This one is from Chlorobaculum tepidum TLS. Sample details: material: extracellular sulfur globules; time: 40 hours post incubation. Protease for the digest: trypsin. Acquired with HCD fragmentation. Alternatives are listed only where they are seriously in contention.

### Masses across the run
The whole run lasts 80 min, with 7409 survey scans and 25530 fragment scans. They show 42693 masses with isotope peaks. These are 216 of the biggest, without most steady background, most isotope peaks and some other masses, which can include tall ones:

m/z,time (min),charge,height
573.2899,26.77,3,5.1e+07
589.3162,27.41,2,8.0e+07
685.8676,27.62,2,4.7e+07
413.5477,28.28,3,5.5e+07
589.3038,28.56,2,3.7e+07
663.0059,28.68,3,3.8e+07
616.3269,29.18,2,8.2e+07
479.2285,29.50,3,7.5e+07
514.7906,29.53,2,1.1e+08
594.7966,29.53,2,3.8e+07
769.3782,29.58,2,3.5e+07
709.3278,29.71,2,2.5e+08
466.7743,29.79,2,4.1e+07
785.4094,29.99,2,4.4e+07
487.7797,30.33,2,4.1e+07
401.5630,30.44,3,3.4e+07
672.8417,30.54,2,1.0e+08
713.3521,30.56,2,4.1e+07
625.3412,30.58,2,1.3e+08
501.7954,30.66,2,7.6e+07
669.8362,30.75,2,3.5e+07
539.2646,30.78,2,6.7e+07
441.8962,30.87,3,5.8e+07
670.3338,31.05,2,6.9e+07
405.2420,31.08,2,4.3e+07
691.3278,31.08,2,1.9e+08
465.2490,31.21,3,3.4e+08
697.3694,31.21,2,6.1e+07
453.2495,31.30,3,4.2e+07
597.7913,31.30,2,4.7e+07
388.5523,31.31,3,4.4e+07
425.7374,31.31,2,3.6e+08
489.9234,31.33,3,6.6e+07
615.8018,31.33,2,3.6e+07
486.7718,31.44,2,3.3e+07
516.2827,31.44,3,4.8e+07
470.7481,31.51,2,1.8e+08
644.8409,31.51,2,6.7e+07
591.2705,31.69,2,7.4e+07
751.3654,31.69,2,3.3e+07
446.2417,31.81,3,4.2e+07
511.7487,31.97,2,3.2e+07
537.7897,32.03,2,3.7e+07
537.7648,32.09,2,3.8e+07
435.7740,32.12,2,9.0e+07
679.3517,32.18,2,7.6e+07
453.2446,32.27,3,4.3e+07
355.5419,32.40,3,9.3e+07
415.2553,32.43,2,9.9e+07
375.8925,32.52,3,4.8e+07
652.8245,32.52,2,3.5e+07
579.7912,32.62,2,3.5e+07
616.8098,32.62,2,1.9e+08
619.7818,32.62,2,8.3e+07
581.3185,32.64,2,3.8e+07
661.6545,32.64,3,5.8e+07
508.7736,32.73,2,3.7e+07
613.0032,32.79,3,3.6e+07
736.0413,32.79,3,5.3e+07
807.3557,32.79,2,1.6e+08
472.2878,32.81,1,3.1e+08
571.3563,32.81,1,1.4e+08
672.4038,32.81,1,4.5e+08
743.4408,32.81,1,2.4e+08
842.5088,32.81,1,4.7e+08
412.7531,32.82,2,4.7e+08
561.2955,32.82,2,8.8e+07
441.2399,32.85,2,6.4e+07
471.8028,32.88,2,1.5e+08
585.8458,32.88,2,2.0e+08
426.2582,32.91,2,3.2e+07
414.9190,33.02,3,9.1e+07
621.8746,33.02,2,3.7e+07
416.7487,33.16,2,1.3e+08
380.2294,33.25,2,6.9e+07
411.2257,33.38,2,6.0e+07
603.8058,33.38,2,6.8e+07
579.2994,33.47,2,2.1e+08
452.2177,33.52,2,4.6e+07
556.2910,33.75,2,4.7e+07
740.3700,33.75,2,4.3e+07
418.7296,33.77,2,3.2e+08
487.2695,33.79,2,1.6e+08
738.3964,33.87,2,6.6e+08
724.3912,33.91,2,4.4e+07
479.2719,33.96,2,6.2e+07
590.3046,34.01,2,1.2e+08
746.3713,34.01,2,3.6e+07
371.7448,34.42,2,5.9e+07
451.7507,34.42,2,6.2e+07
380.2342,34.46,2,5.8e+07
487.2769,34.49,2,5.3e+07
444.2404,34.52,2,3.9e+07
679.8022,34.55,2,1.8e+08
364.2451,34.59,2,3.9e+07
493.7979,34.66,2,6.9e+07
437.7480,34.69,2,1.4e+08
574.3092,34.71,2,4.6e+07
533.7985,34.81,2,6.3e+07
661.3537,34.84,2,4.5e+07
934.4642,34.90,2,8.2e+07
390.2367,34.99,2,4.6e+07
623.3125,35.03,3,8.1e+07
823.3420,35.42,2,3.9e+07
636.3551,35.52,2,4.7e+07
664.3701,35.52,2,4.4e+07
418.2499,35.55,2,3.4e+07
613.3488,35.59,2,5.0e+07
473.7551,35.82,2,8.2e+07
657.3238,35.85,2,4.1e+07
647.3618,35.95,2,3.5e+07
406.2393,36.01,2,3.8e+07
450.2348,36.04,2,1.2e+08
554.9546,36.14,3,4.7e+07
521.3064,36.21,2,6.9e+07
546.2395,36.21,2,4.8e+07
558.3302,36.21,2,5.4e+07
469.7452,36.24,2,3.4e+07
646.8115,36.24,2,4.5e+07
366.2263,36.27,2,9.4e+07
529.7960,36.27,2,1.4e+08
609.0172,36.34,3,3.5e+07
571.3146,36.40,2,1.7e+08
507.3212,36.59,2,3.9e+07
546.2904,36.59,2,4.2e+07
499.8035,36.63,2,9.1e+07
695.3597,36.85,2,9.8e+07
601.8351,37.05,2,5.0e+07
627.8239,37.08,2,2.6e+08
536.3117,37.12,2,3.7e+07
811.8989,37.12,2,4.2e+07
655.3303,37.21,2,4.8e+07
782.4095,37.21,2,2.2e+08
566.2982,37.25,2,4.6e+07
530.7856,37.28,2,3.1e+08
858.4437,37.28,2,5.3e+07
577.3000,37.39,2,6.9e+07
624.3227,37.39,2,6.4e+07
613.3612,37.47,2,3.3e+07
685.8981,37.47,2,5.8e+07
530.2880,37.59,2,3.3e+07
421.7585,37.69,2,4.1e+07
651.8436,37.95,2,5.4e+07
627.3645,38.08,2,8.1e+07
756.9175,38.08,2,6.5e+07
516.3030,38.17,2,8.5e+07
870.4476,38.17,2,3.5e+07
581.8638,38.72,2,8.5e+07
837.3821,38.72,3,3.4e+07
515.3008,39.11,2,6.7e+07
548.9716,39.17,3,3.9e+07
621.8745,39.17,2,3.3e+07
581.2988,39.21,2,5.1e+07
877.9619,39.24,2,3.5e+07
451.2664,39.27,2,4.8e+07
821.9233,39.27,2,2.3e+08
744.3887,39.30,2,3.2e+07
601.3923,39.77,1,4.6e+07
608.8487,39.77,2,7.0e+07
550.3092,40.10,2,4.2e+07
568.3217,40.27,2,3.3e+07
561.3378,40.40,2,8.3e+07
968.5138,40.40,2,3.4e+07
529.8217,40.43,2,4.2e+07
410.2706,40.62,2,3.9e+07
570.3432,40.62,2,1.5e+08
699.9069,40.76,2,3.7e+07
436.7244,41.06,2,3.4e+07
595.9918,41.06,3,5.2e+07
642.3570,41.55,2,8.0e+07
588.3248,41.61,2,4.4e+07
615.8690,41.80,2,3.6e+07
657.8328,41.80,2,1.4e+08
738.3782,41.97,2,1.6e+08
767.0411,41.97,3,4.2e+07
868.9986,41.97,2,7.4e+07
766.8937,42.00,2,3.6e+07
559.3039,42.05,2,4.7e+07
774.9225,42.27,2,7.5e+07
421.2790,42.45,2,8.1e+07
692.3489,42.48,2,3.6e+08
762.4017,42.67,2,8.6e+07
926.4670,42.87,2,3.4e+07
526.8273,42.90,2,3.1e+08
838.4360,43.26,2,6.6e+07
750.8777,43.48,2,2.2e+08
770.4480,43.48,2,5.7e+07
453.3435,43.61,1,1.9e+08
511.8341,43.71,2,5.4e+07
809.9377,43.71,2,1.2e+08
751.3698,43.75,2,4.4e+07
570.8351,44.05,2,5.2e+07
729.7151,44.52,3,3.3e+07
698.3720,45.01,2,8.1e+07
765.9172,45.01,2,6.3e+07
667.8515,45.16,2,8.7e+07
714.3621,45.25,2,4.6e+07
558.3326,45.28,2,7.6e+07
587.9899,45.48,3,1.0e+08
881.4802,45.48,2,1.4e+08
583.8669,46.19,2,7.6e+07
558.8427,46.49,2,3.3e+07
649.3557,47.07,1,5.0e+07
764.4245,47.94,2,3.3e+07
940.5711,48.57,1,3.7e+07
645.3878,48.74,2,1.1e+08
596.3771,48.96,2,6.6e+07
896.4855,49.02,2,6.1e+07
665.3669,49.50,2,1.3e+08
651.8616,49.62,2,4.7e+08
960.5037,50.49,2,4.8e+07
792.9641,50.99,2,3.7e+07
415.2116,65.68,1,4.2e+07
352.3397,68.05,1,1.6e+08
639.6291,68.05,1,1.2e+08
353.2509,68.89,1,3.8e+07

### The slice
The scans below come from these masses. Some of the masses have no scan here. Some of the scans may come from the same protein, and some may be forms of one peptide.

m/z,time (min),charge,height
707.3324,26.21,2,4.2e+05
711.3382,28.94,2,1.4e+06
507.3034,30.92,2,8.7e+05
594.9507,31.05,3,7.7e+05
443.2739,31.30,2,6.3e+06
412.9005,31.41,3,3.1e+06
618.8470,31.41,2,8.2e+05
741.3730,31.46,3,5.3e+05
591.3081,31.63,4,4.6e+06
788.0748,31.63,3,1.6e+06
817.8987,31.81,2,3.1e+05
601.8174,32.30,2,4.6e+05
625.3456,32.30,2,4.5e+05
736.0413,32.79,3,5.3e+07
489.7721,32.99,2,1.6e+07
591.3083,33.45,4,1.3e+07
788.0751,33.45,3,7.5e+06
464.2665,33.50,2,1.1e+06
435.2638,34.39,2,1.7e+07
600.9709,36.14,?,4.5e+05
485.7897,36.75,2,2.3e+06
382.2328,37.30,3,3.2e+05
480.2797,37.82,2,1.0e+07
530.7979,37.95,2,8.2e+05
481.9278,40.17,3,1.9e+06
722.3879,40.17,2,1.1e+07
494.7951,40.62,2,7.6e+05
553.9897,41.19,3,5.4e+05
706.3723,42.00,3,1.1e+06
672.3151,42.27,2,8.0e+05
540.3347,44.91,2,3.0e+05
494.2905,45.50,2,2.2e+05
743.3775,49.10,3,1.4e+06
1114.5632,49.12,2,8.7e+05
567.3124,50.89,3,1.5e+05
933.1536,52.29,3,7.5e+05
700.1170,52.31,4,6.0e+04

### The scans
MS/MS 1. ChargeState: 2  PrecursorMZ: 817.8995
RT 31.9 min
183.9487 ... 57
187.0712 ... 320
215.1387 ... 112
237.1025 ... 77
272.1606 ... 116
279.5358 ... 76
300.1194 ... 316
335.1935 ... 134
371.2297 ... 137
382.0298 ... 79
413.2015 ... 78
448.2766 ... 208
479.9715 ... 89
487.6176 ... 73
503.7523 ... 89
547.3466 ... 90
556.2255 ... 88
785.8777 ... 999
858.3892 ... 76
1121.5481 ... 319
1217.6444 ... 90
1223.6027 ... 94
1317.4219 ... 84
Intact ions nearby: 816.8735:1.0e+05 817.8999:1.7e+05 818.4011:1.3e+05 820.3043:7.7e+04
Sequence: no peptide assigned

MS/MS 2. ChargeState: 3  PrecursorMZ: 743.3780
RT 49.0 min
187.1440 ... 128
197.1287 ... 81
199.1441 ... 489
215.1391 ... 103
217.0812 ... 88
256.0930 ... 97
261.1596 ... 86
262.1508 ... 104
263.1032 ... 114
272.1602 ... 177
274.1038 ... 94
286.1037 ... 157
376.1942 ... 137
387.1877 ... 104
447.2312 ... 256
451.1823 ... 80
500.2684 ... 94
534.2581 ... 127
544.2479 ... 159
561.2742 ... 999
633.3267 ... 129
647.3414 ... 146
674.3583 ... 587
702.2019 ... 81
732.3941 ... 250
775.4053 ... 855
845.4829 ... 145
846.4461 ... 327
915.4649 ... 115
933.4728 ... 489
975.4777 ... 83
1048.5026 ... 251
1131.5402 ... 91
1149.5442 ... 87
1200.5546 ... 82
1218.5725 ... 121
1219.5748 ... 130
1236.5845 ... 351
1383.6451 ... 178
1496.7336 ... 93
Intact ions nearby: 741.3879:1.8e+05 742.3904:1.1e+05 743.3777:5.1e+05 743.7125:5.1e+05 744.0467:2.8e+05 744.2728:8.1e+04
Sequence: VVFDTGLLFSTDSATLNANSR
ID confidence: 99%
From: OmpA family protein (CT1353, Q8KCR0)
Assigned peaks: 561.27 y5; 775.41 y7; 674.36 y6; 199.14 b2; 933.47 y9; 1236.58 y12; 846.45 y8; 447.23 y4; 1048.50 y10; 732.39 b7; 1383.65 y13; 272.16 int TGL; 544.25 y5-NH3; 845.48 b8; 376.19 y3; 1219.57 y12-H2O 13C; 187.14 int TL-CO; 1218.57 y12-H2O; 915.46 y9-H2O; 263.10 int FD; 262.15 y2; 387.19 int DTGL; 215.14 int TL; 256.09 int DTG-H2O; 274.10 int DTG; 1496.73 y14; 1131.54 y11-H2O; 217.08 int DT; 1149.54 y11; 261.16 int LF; 197.13 int TL-H2O; 451.18 int FSTD

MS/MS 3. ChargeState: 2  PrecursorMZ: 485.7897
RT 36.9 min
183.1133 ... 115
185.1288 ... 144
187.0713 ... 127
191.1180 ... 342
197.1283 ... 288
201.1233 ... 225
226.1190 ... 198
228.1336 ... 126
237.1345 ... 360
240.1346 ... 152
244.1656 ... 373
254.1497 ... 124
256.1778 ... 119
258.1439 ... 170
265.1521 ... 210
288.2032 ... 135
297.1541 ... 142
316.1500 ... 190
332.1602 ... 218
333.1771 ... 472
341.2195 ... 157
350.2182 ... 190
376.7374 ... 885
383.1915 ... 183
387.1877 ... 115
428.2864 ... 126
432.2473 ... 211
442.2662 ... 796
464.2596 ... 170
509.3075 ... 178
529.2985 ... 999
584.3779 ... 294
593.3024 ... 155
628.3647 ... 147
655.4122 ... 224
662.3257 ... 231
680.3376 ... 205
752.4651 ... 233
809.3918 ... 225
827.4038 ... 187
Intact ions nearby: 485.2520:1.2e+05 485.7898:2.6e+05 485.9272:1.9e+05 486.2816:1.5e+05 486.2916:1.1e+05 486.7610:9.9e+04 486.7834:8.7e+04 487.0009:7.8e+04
Sequence: FAPAGVLAPK
ID confidence: 99%
From: site-specific DNA-methyltransferase (adenine-specific) (hsdM-2, Q8KBA8)
Assigned peaks: 376.74 y8²⁺; 244.17 y2; 191.12 a2; 584.38 y6; 752.47 y8; 655.41 y7; 226.12 int PAG; 509.31 int PAGVLA; 341.22 int AGVL; 240.13 int APA; 297.15 int APAG; 428.29 y4; 228.13 int AGV

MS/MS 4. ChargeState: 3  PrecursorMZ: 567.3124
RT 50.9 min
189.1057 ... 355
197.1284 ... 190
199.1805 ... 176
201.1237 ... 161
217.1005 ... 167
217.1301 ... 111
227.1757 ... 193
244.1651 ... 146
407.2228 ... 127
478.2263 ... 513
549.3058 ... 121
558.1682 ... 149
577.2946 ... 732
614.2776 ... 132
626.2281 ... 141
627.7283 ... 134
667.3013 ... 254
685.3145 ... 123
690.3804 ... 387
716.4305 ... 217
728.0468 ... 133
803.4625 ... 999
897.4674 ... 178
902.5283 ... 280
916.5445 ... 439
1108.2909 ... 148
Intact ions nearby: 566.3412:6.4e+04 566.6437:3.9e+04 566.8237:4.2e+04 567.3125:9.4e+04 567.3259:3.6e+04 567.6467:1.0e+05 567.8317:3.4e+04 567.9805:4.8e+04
Sequence: EEVNNVLVILVTSDR
ID confidence: 90%
From: ATP synthase gamma chain (atpG, Q8KAW9)
Assigned peaks: 803.46 y7; 577.29 y5; 478.23 y4; 690.38 y6; 902.53 y8; 667.30 b6-H2O; 227.18 int IL; 897.47 b8; 199.18 int IL-CO; 201.12 int VT; 685.31 b6

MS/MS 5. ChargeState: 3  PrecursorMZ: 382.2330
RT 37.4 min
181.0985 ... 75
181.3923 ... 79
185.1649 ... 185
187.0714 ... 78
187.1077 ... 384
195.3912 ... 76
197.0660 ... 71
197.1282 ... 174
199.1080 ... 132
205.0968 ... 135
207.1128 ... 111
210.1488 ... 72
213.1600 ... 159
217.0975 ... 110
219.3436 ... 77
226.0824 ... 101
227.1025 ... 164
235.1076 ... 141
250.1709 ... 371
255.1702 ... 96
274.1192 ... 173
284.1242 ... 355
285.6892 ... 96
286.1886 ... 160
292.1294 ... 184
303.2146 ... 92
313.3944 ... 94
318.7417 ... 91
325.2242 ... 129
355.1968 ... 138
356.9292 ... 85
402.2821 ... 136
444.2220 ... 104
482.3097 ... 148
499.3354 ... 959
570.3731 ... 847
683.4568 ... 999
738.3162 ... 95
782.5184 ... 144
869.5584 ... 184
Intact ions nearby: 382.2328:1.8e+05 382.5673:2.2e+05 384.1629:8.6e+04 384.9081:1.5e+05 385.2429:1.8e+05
Sequence: AGFSVLAPVKR
ID confidence: 99%
From: Hydrogenase/sulfur reductase, beta subunit (hydB-2, Q8KD08)
Assigned peaks: 683.46 y6; 499.34 y4; 570.37 y5; 187.11 int SV; 250.17 y4²⁺; 185.16 int VL-CO; 869.56 y8; 292.13 int GFS; 197.13 int PV; 274.12 int GFS-H2O; 286.19 y2-NH3; 213.16 int VL; 482.31 y4-NH3; 782.52 y7; 235.11 int FS; 402.28 y3; 205.10 int GF; 325.22 int PVK; 207.11 int FS-CO; 217.10 int FS-H2O; 444.22 b5-H2O; 285.69 y5²⁺; 303.21 y2

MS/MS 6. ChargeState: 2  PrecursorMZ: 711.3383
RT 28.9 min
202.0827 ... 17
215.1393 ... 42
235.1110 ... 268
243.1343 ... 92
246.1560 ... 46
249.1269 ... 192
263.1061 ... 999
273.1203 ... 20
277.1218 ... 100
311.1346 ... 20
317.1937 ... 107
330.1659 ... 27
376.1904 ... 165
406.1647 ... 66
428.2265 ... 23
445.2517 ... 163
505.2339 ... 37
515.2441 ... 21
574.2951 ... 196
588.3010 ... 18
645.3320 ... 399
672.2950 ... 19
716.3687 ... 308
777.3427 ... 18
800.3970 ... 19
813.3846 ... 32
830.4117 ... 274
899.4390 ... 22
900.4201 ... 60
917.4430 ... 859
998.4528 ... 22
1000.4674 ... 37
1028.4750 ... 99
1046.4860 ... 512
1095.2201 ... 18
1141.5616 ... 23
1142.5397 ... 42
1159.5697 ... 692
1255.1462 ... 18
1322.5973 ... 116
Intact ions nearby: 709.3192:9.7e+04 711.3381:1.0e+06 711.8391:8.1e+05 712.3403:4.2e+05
Sequence: VM(diox)LESNAAEQAAR
ID confidence: 90%
From: ATP synthase gamma chain (atpG, Q8KAW9)
Assigned peaks: 263.11 b2; 917.44 y9; 1159.57 y11; 1046.49 y10; 645.33 y6; 716.37 y7; 830.41 y8; 235.11 a2; 574.30 y5; 249.13 int M(diox)L-CO; 376.19 b3; 445.25 y4; 1322.60 y12; 317.19 y3; 277.12 int M(diox)L; 1028.48 y10-H2O; 243.13 int LE; 406.16 int M(diox)LE; 900.42 y9-NH3; 246.16 y2; 1142.54 y11-NH3; 215.14 int LE-CO; 505.23 b4; 813.38 y8-NH3; 330.17 int LES; 428.23 y4-NH3; 1141.56 y11-H2O; 899.44 y9-H2O; 273.12 int SNA; 777.34 b7; 202.08 int SN

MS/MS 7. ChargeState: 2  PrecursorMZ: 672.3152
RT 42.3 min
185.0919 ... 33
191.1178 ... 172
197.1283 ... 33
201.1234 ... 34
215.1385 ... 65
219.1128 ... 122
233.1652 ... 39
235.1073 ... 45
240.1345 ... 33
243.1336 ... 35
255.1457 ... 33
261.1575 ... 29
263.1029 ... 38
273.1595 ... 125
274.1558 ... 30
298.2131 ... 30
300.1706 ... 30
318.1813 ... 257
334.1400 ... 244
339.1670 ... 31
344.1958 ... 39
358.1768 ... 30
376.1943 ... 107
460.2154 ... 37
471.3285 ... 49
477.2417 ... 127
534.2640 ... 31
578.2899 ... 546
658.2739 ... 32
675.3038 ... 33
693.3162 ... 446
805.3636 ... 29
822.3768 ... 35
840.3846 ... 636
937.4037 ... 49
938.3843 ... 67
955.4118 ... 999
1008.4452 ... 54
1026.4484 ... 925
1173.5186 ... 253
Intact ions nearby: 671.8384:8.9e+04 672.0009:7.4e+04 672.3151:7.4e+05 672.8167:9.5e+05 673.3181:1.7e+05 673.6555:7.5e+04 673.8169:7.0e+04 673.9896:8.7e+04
Sequence: GLFADFDTTSNR
ID confidence: 99%
From: site-specific DNA-methyltransferase (adenine-specific) (hsdM-2, Q8KBA8)
Assigned peaks: 955.41 y8; 1026.45 y9; 840.38 y7; 578.29 y5; 693.32 y6; 318.18 b3; 1173.52 y10; 334.14 int FAD; 191.12 int FA-CO; 477.24 y4; 219.11 int FA; 376.19 y3; 938.38 y8-NH3; 1008.45 y9-H2O; 937.40 y8-H2O; 235.11 int DF-CO; 233.17 int LF-CO; 263.10 int DF; 460.22 y4-NH3; 822.38 y7-H2O; 675.30 y6-H2O; 300.17 b3-H2O; 261.16 int LF

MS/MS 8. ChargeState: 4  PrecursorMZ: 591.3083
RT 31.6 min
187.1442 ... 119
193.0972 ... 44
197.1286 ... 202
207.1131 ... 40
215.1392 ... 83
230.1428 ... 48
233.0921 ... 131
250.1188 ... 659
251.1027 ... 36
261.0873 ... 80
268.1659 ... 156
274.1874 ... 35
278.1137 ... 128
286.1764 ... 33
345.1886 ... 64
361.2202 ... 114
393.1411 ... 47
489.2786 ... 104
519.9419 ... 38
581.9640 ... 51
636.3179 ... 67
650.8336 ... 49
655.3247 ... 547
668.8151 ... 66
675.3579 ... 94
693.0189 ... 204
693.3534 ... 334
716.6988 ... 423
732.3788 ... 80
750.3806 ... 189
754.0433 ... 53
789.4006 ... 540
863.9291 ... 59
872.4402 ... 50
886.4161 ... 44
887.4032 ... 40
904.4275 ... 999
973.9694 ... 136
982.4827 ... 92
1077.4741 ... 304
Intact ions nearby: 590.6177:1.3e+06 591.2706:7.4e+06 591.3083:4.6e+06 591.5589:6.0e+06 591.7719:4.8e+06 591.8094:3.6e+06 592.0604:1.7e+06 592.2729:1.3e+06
Sequence: LTAIGYGETRPVATNETEAGRR
ID confidence: 90%
From: OmpA family protein (CT1353, Q8KCR0)
Assigned peaks: 655.32 y18³⁺; 716.70 y20³⁺; 693.35 y19³⁺ 13C; 693.02 y19³⁺; 197.13 b2-H2O; 750.38 y21³⁺; 268.17 b3-H2O; 973.97 y18-NH3²⁺; 278.11 int GYG; 187.14 a2; 982.48 y18²⁺; 215.14 b2; 636.32 y17³⁺; 345.19 y6²⁺; 863.93 y16-NH3²⁺; 581.96 y16³⁺; 872.44 y16²⁺; 650.83 y12²⁺; 230.14 y4²⁺; 519.94 y14³⁺; 286.18 b3

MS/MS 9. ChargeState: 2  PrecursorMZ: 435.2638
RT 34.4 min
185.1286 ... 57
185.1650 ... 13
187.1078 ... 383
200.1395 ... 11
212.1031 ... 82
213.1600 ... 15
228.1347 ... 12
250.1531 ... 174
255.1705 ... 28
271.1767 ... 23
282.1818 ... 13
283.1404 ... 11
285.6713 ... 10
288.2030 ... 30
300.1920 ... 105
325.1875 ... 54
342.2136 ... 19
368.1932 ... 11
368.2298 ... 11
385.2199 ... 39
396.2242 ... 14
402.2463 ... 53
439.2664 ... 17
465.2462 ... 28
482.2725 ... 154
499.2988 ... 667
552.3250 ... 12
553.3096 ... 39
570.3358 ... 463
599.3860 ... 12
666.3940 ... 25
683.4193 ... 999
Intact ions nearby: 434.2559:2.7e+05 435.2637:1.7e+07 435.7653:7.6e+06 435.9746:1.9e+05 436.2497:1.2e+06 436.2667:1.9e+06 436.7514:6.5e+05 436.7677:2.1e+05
Sequence: SVLAPNLR
ID confidence: 99%
From: ATP synthase gamma chain (atpG, Q8KAW9)
Assigned peaks: 683.42 y6; 499.30 y4; 570.34 y5; 187.11 b2; 250.15 y4²⁺; 482.27 y4-NH3; 300.19 b3; 212.10 int PN; 185.13 int LA; 325.19 int PNL; 402.25 y3; 553.31 y5-NH3; 385.22 y3-NH3; 288.20 y2; 666.39 y6-NH3; 271.18 y2-NH3; 342.21 y6²⁺; 213.16 int VL; 396.22 int LAPN; 185.17 int VL-CO; 282.18 b3-H2O; 228.13 int NL; 283.14 int APN; 200.14 int NL-CO; 285.67 y5²⁺

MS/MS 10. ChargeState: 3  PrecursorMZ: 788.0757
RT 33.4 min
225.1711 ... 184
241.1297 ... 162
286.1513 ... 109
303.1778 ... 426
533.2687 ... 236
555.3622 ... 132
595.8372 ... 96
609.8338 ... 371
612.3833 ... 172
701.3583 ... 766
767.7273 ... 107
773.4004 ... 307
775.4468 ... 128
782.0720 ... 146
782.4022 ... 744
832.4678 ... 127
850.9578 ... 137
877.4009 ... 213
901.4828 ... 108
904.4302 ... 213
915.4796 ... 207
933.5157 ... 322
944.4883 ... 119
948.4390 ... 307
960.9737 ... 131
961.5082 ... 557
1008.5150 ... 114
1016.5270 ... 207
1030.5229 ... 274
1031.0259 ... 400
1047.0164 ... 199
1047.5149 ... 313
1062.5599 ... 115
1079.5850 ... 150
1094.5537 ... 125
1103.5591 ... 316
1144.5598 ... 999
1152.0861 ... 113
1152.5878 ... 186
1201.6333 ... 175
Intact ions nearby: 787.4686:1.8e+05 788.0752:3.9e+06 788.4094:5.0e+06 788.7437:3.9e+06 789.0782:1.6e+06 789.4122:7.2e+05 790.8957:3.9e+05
Sequence: RLTAIGYGETRPVATNETEAGR
ID confidence: 99%
From: OmpA family protein (CT1353, Q8KCR0)
Assigned peaks: 1144.56 y11; 701.36 y13²⁺; 782.40 precursor-NH3³⁺; 961.51 b9; 303.18 y3; 1031.03 b19²⁺ 13C; 609.83 b11²⁺; 933.52 a9; 1103.56 y21²⁺; 1047.51 y10; 948.44 y9; 1030.52 b19²⁺; 533.27 y5; 877.40 y8; 904.43 y17²⁺; 915.48 b17²⁺; 1047.02 y20²⁺; 1201.63 b11-NH3; 612.38 b6; 782.07 precursor-H2O³⁺; 850.96 b16²⁺; 555.36 b5; 960.97 y18²⁺; 775.45 b7; 832.47 b8; 1094.55 b21²⁺; 944.49 b9-NH3; 1062.56 b10; 286.15 y3-NH3

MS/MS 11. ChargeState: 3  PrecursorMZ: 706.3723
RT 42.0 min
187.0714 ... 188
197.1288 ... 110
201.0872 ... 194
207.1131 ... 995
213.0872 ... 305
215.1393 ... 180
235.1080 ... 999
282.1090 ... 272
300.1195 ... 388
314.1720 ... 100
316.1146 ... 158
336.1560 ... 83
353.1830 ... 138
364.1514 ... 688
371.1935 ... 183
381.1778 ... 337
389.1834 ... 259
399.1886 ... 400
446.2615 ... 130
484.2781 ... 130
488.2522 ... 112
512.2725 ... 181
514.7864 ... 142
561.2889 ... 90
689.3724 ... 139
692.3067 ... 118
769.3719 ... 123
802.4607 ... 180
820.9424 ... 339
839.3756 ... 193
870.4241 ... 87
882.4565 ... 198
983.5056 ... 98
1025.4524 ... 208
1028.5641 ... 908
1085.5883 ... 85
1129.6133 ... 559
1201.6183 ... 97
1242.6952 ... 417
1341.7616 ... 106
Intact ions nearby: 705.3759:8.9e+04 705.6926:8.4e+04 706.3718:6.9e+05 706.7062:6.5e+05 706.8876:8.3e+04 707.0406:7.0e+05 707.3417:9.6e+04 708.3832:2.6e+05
Sequence: YAELPDSVITPELKDDAIK
ID confidence: 99%
From: site-specific DNA-methyltransferase (adenine-specific) (hsdM-2, Q8KBA8)
Assigned peaks: 235.11 b2; 207.11 a2; 1028.56 y9; 364.15 b3; 1129.61 y10; 1242.70 y11; 399.19 int PDSV; 300.12 int PDS; 820.94 y15²⁺; 213.09 int PD; 282.11 int PDS-H2O; 201.09 int AE; 187.07 int DA; 512.27 int PDSVI; 802.46 y7; 215.14 int IT; 514.79 y9²⁺; 446.26 y4; 197.13 int IT-H2O; 1341.76 y12; 314.17 int AEL; 561.29 y5; 336.16 a3

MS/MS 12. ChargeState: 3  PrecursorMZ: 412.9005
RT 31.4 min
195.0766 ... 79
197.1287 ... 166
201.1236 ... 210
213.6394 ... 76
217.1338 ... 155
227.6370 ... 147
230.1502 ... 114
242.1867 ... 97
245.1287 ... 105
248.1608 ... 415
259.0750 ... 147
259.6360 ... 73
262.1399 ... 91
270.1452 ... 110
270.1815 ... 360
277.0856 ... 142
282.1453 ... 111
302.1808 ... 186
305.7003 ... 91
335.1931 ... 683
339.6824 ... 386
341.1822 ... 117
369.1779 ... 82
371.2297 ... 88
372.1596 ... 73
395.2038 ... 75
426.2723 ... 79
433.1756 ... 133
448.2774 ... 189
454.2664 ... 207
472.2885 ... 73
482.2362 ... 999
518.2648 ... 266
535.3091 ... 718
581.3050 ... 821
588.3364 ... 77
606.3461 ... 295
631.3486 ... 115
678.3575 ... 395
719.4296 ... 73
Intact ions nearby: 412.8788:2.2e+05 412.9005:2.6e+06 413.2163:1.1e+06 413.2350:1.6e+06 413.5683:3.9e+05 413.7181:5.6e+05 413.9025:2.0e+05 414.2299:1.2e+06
Sequence: LKEM(ox)LASLSTK
ID confidence: 99%
From: ATP synthase gamma chain (atpG, Q8KAW9)
Assigned peaks: 535.31 y5; 335.19 y3; 248.16 y2; 606.35 y6; 518.26 b4; 454.27 b4-CH4SO; 448.28 y4; 631.35 b5; 230.15 y2-H2O; 242.19 b2; 371.23 b3; 588.34 y6-H2O; 719.43 y7; 259.64 b4²⁺
Likely co-fragmented peptide: FPVSGYR (2+, m/z 413.22): 245.13 b2; 395.20 y3; 482.24 y4; 581.31 y5; 678.36 y6

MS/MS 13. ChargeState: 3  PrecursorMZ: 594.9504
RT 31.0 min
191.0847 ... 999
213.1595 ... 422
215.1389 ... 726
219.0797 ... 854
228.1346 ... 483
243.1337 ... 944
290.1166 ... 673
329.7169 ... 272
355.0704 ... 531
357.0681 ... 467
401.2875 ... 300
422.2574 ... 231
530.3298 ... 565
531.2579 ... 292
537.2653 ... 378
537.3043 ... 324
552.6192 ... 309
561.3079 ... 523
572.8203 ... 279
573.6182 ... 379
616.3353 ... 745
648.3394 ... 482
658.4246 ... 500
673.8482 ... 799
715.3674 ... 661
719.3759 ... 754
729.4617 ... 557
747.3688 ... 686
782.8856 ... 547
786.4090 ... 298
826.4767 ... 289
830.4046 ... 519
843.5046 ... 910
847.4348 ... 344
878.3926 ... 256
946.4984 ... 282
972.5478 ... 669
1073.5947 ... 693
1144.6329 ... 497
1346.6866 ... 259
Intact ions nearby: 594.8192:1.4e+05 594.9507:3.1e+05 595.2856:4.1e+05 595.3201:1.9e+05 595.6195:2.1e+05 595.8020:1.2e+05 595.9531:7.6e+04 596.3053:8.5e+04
Sequence: M(ox)AAM(ox)DSATENAKELIR
ID confidence: 99%
From: ATP synthase gamma chain (atpG, Q8KAW9)
Assigned peaks: 191.08 a2; 843.50 y7; 219.08 b2; 673.85 y12²⁺; 616.34 y11²⁺; 1073.59 y9; 747.37 y13²⁺; 290.12 b3; 972.55 y8; 715.37 y13-CH4SO²⁺; 530.33 y4; 729.46 y6; 782.89 y14²⁺; 658.42 y5; 1144.63 y10; 573.62 precursor-CH4SO³⁺; 537.30 y9²⁺; 401.29 y3; 826.48 y7-NH3; 572.82 y10²⁺; 329.72 y5²⁺; 1346.69 y12; 422.26 y7²⁺
Likely co-fragmented peptide: ELVQASPVM(ox)AK (2+, m/z 594.82): 243.13 b2; 561.31 y5; 648.34 y6; 719.38 y7; 847.43 y8; 946.50 y9

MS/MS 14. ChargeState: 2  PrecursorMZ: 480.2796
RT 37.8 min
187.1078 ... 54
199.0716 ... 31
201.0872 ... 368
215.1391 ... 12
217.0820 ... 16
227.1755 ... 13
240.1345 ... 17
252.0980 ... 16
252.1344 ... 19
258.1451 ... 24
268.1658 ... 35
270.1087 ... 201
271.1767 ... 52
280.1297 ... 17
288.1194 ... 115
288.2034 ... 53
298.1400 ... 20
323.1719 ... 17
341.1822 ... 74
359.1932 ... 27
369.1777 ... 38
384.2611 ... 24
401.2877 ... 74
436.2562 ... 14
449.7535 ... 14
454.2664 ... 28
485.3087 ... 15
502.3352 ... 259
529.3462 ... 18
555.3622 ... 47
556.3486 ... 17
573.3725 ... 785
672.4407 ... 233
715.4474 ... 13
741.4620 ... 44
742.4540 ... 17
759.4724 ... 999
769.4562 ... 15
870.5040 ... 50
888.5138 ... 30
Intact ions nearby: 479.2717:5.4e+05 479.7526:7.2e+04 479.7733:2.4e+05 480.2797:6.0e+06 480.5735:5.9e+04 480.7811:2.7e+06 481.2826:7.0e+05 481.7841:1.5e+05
Sequence: AESVATLLR
ID confidence: 99%
From: OmpA family protein (CT1353, Q8KCR0)
Assigned peaks: 759.47 y7; 573.37 y5; 201.09 b2; 502.34 y4; 672.44 y6; 270.11 b3-H2O; 288.12 b3; 401.29 y3; 187.11 int SV; 288.20 y2; 271.18 y2-NH3; 870.50 y8-H2O; 555.36 y5-H2O; 741.46 y7-H2O; 369.18 b4-H2O; 199.07 int ES-H2O; 888.51 y8; 359.19 int SVAT; 384.26 y3-NH3; 258.15 int SVA; 556.35 y5-NH3; 240.13 int SVA-H2O; 217.08 int ES; 485.31 y4-NH3; 227.18 int LL; 215.14 int TL

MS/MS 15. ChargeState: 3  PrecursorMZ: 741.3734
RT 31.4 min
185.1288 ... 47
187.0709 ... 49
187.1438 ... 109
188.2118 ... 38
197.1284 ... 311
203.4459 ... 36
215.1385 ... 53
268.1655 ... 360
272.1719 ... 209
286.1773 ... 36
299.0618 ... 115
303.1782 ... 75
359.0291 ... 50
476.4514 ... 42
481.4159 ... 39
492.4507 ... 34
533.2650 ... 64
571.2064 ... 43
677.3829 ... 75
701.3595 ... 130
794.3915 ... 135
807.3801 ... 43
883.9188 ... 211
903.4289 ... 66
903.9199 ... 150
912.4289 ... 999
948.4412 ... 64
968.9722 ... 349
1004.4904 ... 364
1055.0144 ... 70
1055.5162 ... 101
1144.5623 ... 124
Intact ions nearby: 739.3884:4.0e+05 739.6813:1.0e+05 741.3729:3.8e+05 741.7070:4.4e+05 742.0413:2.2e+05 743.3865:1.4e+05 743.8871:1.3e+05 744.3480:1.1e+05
Sequence: unidentified

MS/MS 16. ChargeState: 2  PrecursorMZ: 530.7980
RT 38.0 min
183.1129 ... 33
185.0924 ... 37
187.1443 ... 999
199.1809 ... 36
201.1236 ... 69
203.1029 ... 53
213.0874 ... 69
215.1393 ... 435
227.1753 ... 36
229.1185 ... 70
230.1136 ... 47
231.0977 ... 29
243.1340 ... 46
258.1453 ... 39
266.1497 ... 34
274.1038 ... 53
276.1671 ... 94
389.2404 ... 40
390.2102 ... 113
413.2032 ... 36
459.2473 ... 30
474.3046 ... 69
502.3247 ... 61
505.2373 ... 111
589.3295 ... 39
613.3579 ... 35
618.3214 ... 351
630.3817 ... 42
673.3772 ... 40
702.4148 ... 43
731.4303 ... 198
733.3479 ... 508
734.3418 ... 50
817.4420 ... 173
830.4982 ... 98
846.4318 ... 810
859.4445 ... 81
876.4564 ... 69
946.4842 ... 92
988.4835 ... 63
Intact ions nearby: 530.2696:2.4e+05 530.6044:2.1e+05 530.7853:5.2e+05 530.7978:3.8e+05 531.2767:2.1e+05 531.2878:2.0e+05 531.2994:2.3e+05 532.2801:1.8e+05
Sequence: ETVTQLLEK
ID confidence: 90%
From: Uncharacterized protein (CT1711, Q8KBS2)
Assigned peaks: 731.43 y6; 830.50 y7; 213.09 b2-H2O; 502.32 y4; 203.10 a2; 630.38 y5; 389.24 y3; 258.15 y2-H2O; 413.20 b4-H2O; 613.36 y5-NH3; 231.10 b2
Likely co-fragmented peptide: TLLDIDNTR (2+, m/z 530.79): 215.14 b2; 276.17 y2; 390.21 y3; 505.24 y4; 618.32 y5; 733.35 y6; 846.43 y7

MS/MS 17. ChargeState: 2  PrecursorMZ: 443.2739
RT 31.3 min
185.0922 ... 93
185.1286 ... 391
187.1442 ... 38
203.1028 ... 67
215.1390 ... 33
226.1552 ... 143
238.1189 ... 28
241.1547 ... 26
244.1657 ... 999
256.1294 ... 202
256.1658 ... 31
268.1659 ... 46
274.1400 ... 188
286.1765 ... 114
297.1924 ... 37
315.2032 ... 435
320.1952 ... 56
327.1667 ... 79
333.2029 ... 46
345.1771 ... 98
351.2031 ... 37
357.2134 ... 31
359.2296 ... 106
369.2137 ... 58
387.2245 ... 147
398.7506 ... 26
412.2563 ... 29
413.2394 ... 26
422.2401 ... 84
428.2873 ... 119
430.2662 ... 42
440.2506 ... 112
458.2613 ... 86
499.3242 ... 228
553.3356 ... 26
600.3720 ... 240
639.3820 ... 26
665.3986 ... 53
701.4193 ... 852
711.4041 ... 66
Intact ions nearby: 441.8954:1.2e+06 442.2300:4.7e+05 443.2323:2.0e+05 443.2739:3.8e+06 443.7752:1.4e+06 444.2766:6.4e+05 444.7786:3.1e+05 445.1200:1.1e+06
Sequence: AITTAIAPK
ID confidence: 99%
From: Chlorosome envelope protein F (csmF, O68986)
Assigned peaks: 244.17 y2; 701.42 y7; 315.20 y3; 185.13 b2; 600.37 y6; 499.32 y5; 256.13 int TTA-H2O; 274.14 int TTA; 387.22 b4; 226.16 y2-H2O; 428.29 y4; 286.18 b3; 440.25 b5-H2O; 359.23 a4; 185.09 int TT-H2O; 458.26 b5; 203.10 int TT; 369.21 b4-H2O; 268.17 b3-H2O; 430.27 a5; 187.14 int IT-CO; 297.19 y3-H2O; 215.14 int IT; 357.21 int TAIA; 256.17 int AIA; 398.75 y8-H2O²⁺; 553.34 b6-H2O

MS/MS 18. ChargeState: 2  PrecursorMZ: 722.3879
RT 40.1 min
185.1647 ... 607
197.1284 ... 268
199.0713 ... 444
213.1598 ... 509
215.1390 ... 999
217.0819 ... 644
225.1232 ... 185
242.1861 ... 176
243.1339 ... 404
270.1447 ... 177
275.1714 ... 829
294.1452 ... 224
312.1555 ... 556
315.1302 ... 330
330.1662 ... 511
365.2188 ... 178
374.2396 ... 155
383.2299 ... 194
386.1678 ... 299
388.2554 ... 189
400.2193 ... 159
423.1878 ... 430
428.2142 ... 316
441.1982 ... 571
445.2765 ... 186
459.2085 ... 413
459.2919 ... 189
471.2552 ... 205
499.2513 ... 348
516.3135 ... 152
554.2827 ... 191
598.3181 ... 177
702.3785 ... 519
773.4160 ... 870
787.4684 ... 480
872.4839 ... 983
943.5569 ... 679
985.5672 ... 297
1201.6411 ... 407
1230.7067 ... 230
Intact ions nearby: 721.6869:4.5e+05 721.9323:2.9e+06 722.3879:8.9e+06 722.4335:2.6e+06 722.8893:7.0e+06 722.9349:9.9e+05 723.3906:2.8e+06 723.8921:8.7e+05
Sequence: ELSEIVAGADALKQ
ID confidence: 99%
From: ATP synthase gamma chain (atpG, Q8KAW9)
Assigned peaks: 215.14 a2; 872.48 y9; 773.42 y8; 275.17 y2; 217.08 int SE; 441.20 b4-H2O; 312.16 b3-H2O; 702.38 y7; 330.17 b3; 199.07 int SE-H2O; 459.21 b4; 1201.64 y12; 243.13 b2; 315.13 int AGAD; 985.57 y10; 554.28 b5-H2O; 459.29 y4; 388.26 y3; 225.12 b2-H2O; 242.19 int LK
Likely co-fragmented peptide: LVSTVGVGTIAAGVAK (2+, m/z 721.93): 213.16 b2; 374.24 y4; 445.28 y5; 516.31 y6; 787.47 y9; 943.56 y11; 1230.71 y14

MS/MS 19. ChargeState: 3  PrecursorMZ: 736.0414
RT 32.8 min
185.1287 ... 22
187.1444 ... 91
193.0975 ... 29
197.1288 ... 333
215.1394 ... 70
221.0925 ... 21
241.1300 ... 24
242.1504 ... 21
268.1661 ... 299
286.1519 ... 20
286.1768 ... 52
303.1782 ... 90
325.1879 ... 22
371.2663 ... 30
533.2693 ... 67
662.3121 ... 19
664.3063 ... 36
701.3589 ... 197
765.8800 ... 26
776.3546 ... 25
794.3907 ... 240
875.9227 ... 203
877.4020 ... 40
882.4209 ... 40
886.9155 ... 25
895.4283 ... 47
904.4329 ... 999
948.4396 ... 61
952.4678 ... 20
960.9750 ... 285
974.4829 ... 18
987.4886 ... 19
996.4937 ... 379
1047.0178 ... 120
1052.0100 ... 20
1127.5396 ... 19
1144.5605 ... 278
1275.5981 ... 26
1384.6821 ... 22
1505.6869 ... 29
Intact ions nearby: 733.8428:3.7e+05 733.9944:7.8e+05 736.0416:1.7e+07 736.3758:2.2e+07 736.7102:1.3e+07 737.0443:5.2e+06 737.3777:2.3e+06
Relative to scan 8, the neutral mass is about 156.10 Da lighter. The peaks in common include that scan's b2 and b3. Shifted by that mass, divided by the ion's charge: that scan's y16²⁺ to 794.39 (y15²⁺ here), y18²⁺ to 904.43 (y17²⁺ here).
Sequence: LTAIGYGETRPVATNETEAGR
ID confidence: 99%
From: OmpA family protein (CT1353, Q8KCR0)
Assigned peaks: 904.43 y17²⁺; 996.49 y19²⁺; 197.13 b2-H2O; 268.17 b3-H2O; 960.98 y18²⁺; 1144.56 y11; 794.39 y15²⁺; 875.92 y16²⁺; 701.36 y13²⁺; 1047.02 y20²⁺; 187.14 a2; 303.18 y3; 215.14 b2; 533.27 y5; 948.44 y9; 286.18 b3; 895.43 y17-H2O²⁺; 877.40 y8; 193.10 int GY-CO; 765.88 y14²⁺; 776.35 y7; 185.13 int AI; 1384.68 y13-NH3; 221.09 int GY; 242.15 int AIG; 952.47 b18²⁺; 286.15 y3-NH3; 1127.54 y11-NH3; 987.49 y19-H2O²⁺; 662.31 y6

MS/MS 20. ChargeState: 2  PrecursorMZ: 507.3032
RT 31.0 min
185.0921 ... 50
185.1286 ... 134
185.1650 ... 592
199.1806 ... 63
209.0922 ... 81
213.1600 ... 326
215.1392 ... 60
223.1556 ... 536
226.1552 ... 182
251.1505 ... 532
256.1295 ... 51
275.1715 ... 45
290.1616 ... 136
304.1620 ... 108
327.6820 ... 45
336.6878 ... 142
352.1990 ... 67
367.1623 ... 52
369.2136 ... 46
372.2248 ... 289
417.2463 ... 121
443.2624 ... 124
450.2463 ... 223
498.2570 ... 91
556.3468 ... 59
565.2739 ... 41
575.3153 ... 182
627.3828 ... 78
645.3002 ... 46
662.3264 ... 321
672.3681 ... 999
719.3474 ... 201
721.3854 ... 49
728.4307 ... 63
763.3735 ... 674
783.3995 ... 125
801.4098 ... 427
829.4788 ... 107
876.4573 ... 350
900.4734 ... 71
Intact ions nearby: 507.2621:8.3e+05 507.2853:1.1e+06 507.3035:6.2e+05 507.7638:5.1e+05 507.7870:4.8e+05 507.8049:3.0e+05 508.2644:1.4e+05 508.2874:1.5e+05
Relative to scan 17, the neutral mass is about 128.06 Da heavier. Recurring here: that scan's b2. Shifted by that mass: that scan's y2 to 372.22 (y3 here), y3 to 443.26 (y4 here), y4 to 556.35 (y5 here), y5 to 627.38 (y6 here), y6 to 728.43 (y7 here).
Sequence: AITTAIAPKQ
ID confidence: 90%
From: Chlorosome envelope protein F (csmF, O68986)
Assigned peaks: 372.22 y3; 185.13 b2; 443.26 y4; 829.48 y8; 627.38 y6; 728.43 y7; 556.35 y5; 369.21 b4-H2O; 275.17 y2
Likely co-fragmented peptide: LVEPGTIER (2+, m/z 507.29): 213.16 b2; 304.16 y2; 417.25 y3; 575.32 y5; 672.37 y6; 801.41 y7; 900.47 y8

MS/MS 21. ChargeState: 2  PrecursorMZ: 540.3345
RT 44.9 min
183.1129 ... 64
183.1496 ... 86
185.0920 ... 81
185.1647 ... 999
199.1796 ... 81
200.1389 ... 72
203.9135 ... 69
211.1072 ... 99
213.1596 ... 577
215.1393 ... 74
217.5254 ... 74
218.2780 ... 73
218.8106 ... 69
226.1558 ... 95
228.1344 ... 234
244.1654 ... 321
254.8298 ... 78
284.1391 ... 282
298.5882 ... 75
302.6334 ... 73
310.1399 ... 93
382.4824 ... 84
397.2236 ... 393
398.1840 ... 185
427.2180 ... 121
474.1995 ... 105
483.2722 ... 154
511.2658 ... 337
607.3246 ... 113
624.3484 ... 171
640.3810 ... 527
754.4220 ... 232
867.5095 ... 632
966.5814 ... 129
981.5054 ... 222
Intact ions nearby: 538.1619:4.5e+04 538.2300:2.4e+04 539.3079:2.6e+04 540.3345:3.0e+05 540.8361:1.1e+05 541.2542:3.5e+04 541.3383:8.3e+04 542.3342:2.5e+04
Sequence: IVINPWLPK
ID confidence: 99%
From: Glycosyl hydrolase, family 65 (CT0838, Q8KE52)
Assigned peaks: 185.16 a2; 867.51 y7; 213.16 b2; 640.38 y5; 397.22 int PWL; 511.27 int INPW; 244.17 y2; 284.14 int PW; 228.13 int IN; 754.42 y6; 398.18 int NPW; 966.58 y8; 226.16 y2-H2O; 200.14 int IN-CO

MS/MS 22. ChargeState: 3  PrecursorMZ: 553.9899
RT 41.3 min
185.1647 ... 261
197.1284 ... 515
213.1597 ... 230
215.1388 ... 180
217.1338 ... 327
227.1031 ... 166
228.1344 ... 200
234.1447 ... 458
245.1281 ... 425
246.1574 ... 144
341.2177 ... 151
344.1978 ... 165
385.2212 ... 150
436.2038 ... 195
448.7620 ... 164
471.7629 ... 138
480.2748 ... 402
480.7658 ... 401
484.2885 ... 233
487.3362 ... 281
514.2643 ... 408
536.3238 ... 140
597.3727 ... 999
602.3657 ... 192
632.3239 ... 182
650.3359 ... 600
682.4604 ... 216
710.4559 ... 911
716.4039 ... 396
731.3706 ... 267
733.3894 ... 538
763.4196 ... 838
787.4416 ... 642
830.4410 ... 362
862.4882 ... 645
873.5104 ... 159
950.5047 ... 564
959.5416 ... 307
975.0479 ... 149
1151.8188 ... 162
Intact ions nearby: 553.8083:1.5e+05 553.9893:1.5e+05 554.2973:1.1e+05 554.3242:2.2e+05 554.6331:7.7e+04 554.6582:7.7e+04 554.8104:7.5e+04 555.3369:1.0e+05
Sequence: RVEVLIYANDALKR
ID confidence: 99%
From: OmpA family protein (CT1353, Q8KCR0)
Assigned peaks: 597.37 b5; 710.46 b6; 787.44 y7; 950.50 y8; 716.40 y6; 487.34 y4; 484.29 b4; 682.46 a6; 602.37 y5; 385.22 b3

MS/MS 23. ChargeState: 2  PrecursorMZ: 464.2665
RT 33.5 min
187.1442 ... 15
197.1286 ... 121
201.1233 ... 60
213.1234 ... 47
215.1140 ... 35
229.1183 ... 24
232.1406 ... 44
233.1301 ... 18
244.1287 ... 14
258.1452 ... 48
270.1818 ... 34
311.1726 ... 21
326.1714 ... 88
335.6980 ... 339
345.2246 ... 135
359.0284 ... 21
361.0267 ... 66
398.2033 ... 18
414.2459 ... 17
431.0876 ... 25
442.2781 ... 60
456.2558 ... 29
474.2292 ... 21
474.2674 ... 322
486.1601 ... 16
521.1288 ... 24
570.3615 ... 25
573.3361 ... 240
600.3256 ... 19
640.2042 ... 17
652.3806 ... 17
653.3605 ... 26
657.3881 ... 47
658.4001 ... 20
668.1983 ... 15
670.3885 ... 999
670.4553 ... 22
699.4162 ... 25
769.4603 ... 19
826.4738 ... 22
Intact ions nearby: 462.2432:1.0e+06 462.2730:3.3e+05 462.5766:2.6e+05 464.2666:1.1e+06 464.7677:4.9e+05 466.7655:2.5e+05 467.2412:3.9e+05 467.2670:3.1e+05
Sequence: TGVPVEIGR
ID confidence: 99%
From: Glycosyl hydrolase, family 65 (CT0838, Q8KE52)
Assigned peaks: 670.39 y6; 335.70 y6²⁺; 474.27 y4; 573.34 y5; 345.22 y3; 197.13 int VP; 326.17 int PVE; 201.12 int VE-CO; 258.15 b3; 232.14 y2; 215.11 y2-NH3; 456.26 y4-H2O; 653.36 y6-NH3; 229.12 int VE; 826.47 y8; 769.46 y7; 652.38 y6-H2O

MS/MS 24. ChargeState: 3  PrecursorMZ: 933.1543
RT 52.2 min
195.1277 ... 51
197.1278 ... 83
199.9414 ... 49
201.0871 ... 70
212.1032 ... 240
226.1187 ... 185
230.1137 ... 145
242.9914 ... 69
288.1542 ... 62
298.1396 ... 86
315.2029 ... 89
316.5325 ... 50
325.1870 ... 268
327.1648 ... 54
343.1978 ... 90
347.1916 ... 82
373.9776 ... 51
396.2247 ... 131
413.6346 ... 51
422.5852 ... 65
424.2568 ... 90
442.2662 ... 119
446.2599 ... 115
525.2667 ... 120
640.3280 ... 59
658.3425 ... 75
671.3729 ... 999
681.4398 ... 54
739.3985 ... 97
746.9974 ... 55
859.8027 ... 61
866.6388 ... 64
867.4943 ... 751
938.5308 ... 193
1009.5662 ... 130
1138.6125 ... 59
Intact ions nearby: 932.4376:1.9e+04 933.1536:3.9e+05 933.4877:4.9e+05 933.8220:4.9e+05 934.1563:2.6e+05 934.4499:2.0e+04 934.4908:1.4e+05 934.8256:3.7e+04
Sequence: GTALVDTVSSLLQESSAEAAPVPQVAEK
ID confidence: 90%
From: Hydrogenase/sulfur reductase, beta subunit (hydB-2, Q8KD08)
Assigned peaks: 671.37 y6; 867.49 y8; 325.19 b4-H2O; 212.10 b3-H2O; 938.53 y9; 226.12 int PQ; 230.11 b3; 396.22 int PQVA; 1009.57 y10; 525.27 int PQVAE; 442.27 b5; 446.26 y4; 739.40 b8-H2O; 343.20 b4; 424.26 b5-H2O; 315.20 a4; 197.13 int PV; 347.19 y3; 658.34 b7; 201.09 int AE; 288.15 int TVS; 640.33 b7-H2O; 1138.61 y11

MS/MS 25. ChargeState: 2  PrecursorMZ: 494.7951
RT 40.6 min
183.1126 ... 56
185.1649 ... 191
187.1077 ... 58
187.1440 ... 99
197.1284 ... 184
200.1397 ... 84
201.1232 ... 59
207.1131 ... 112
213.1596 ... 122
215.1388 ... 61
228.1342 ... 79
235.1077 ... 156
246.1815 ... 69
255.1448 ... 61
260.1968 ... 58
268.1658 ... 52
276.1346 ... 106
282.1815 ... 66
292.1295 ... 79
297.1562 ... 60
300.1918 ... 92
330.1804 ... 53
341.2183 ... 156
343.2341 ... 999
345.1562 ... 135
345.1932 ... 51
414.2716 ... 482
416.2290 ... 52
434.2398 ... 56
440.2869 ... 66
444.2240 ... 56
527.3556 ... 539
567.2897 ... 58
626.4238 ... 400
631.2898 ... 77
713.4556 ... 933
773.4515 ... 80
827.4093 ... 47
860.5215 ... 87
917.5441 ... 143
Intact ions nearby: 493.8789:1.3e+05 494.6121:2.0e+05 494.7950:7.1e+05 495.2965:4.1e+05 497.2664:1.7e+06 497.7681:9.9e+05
Relative to scan 5, the neutral mass is about 156.10 Da lighter. Shifted by that mass: scan 5's y3 to 246.18 (y2 here), y4 to 343.23 (y3 here), y5 to 414.27 (y4 here), y6 to 527.36 (y5 here), y7 to 626.42 (y6 here).
Sequence: AGFSVLAPVK
ID confidence: 99%
From: Hydrogenase/sulfur reductase, beta subunit (hydB-2, Q8KD08)
Assigned peaks: 343.23 y3; 713.46 y7; 527.36 y5; 414.27 y4; 626.42 y6; 185.16 int VL-CO; 197.13 int PV; 235.11 int FS; 917.54 y9; 345.16 b4-H2O; 213.16 int VL; 207.11 int FS-CO; 276.13 b3; 300.19 int SVL; 860.52 y8; 292.13 int GFS; 246.18 y2; 282.18 int LAP; 187.11 int SV; 444.22 b5-H2O; 268.17 int APV

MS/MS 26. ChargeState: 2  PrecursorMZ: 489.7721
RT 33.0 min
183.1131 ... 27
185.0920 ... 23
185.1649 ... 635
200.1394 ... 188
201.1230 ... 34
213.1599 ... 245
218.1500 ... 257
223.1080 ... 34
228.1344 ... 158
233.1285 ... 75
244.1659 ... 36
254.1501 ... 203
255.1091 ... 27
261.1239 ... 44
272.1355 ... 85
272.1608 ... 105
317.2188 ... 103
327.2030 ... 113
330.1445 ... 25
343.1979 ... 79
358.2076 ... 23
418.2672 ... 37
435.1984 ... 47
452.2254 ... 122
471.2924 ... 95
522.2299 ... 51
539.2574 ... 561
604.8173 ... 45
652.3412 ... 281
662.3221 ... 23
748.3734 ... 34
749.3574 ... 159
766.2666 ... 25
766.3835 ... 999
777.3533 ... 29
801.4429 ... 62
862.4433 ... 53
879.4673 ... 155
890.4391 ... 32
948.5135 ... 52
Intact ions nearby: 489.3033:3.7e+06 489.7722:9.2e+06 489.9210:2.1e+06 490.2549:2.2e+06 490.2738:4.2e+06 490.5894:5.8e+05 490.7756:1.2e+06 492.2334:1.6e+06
Sequence: VLNISYNR
ID confidence: 99%
From: ATP synthase gamma chain (atpG, Q8KAW9)
Assigned peaks: 766.38 y6; 185.16 a2; 539.26 y4; 652.34 y5; 213.16 b2; 200.14 int LN-CO; 749.36 y6-NH3; 228.13 int LN; 879.47 y7; 452.23 y3; 327.20 b3; 272.14 y2-NH3; 862.44 y7-NH3; 522.23 y4-NH3; 435.20 y3-NH3; 261.12 y4-H2O²⁺; 201.12 int IS; 748.37 y6-H2O; 183.11 int IS-H2O

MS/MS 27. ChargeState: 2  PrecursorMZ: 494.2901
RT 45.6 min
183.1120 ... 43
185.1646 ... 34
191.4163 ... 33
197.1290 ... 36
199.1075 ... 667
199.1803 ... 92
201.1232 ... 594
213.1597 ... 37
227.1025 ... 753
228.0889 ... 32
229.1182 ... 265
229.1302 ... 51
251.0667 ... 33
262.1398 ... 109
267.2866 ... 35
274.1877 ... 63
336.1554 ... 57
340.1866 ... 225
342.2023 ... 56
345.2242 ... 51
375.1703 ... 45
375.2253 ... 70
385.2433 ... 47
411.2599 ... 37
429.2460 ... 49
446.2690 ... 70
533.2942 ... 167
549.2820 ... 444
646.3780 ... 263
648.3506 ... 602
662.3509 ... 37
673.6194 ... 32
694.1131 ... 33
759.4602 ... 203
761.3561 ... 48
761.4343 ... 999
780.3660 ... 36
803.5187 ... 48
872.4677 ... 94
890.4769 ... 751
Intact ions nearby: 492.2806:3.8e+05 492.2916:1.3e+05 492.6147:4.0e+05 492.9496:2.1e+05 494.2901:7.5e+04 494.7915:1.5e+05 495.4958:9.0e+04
Sequence: DLLLSALDK
ID confidence: 99%
From: Magnesium transporter MgtE (mgtE, Q8KBD4)
Assigned peaks: 201.12 a2; 229.12 b2; 646.38 y6; 759.46 y7; 533.29 y5; 262.14 y2; 375.23 y3; 342.20 b3; 385.24 int LLSA

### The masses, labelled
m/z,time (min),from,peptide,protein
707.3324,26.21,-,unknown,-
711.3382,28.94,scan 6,VM(diox)LESNAAEQAAR,atpG
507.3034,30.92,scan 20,AITTAIAPKQ,csmF
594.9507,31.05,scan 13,M(ox)AAM(ox)DSATENAKELIR,atpG
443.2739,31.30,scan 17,AITTAIAPK,csmF
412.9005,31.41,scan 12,LKEM(ox)LASLSTK,atpG
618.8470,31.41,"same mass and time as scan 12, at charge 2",LKEM(ox)LASLSTK,atpG
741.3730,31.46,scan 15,unknown,-
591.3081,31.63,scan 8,LTAIGYGETRPVATNETEAGRR,OmpA family protein (Q8KCR0)
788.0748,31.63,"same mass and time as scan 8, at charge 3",LTAIGYGETRPVATNETEAGRR,OmpA family protein (Q8KCR0)
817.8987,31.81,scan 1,unknown,-
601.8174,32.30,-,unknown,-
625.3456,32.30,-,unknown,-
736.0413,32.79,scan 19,LTAIGYGETRPVATNETEAGR,OmpA family protein (Q8KCR0)
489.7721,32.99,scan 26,VLNISYNR,atpG
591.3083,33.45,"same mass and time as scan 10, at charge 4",RLTAIGYGETRPVATNETEAGR,OmpA family protein (Q8KCR0)
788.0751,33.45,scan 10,RLTAIGYGETRPVATNETEAGR,OmpA family protein (Q8KCR0)
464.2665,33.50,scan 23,TGVPVEIGR,"Glycosyl hydrolase, family 65 (Q8KE52)"
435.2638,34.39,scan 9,SVLAPNLR,atpG
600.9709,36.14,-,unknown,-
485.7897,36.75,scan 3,FAPAGVLAPK,hsdM-2
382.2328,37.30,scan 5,AGFSVLAPVKR,hydB-2
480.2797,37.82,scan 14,AESVATLLR,OmpA family protein (Q8KCR0)
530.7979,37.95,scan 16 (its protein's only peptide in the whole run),ETVTQLLEK,Uncharacterized protein (Q8KBS2) (rests on one peptide)
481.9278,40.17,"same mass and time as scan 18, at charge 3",ELSEIVAGADALKQ,atpG
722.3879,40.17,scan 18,ELSEIVAGADALKQ,atpG
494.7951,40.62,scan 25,AGFSVLAPVK,hydB-2
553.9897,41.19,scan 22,RVEVLIYANDALKR,OmpA family protein (Q8KCR0)
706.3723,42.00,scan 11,YAELPDSVITPELKDDAIK,hsdM-2
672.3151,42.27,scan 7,GLFADFDTTSNR,hsdM-2
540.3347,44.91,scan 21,IVINPWLPK,"Glycosyl hydrolase, family 65 (Q8KE52)"
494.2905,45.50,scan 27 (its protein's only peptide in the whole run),DLLLSALDK,mgtE (rests on one peptide)
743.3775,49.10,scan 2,VVFDTGLLFSTDSATLNANSR,OmpA family protein (Q8KCR0)
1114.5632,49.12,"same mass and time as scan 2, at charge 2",VVFDTGLLFSTDSATLNANSR,OmpA family protein (Q8KCR0)
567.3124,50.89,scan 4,EEVNNVLVILVTSDR,atpG
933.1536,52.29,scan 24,GTALVDTVSSLLQESSAEAAPVPQVAEK,hydB-2
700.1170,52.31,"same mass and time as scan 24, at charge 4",GTALVDTVSSLLQESSAEAAPVPQVAEK,hydB-2

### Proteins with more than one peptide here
- Scans 2, 8, 10, 14, 19 and 22: 6 peptides of OmpA family protein (CT1353, Q8KCR0). These scans cover residues 106-126, 167-175, 183-205 and 209-222 of its 231 residues.
- Scans 3, 7 and 11: 3 peptides of site-specific DNA-methyltransferase (adenine-specific) (hsdM-2, Q8KBA8). These scans cover residues 60-78, 129-140 and 321-330 of its 518 residues.
- Scans 4, 6, 9, 12, 13, 18 and 26: 7 peptides of ATP synthase gamma chain (atpG, Q8KAW9). These scans cover residues 49-59, 72-86, 181-188, 234-270 and 279-292 of its 292 residues.
- Scans 5, 24 and 25: 3 peptides of Hydrogenase/sulfur reductase, beta subunit (hydB-2, Q8KD08). These scans cover residues 20-30 and 176-203 of its 337 residues.
- Scans 17 and 20: 2 peptides of Chlorosome envelope protein F (csmF, O68986). These scans cover residues 68-77 of its 77 residues.
- Scans 21 and 23: 2 peptides of Glycosyl hydrolase, family 65 (CT0838, Q8KE52). These scans cover residues 298-306 and 721-729 of its 791 residues.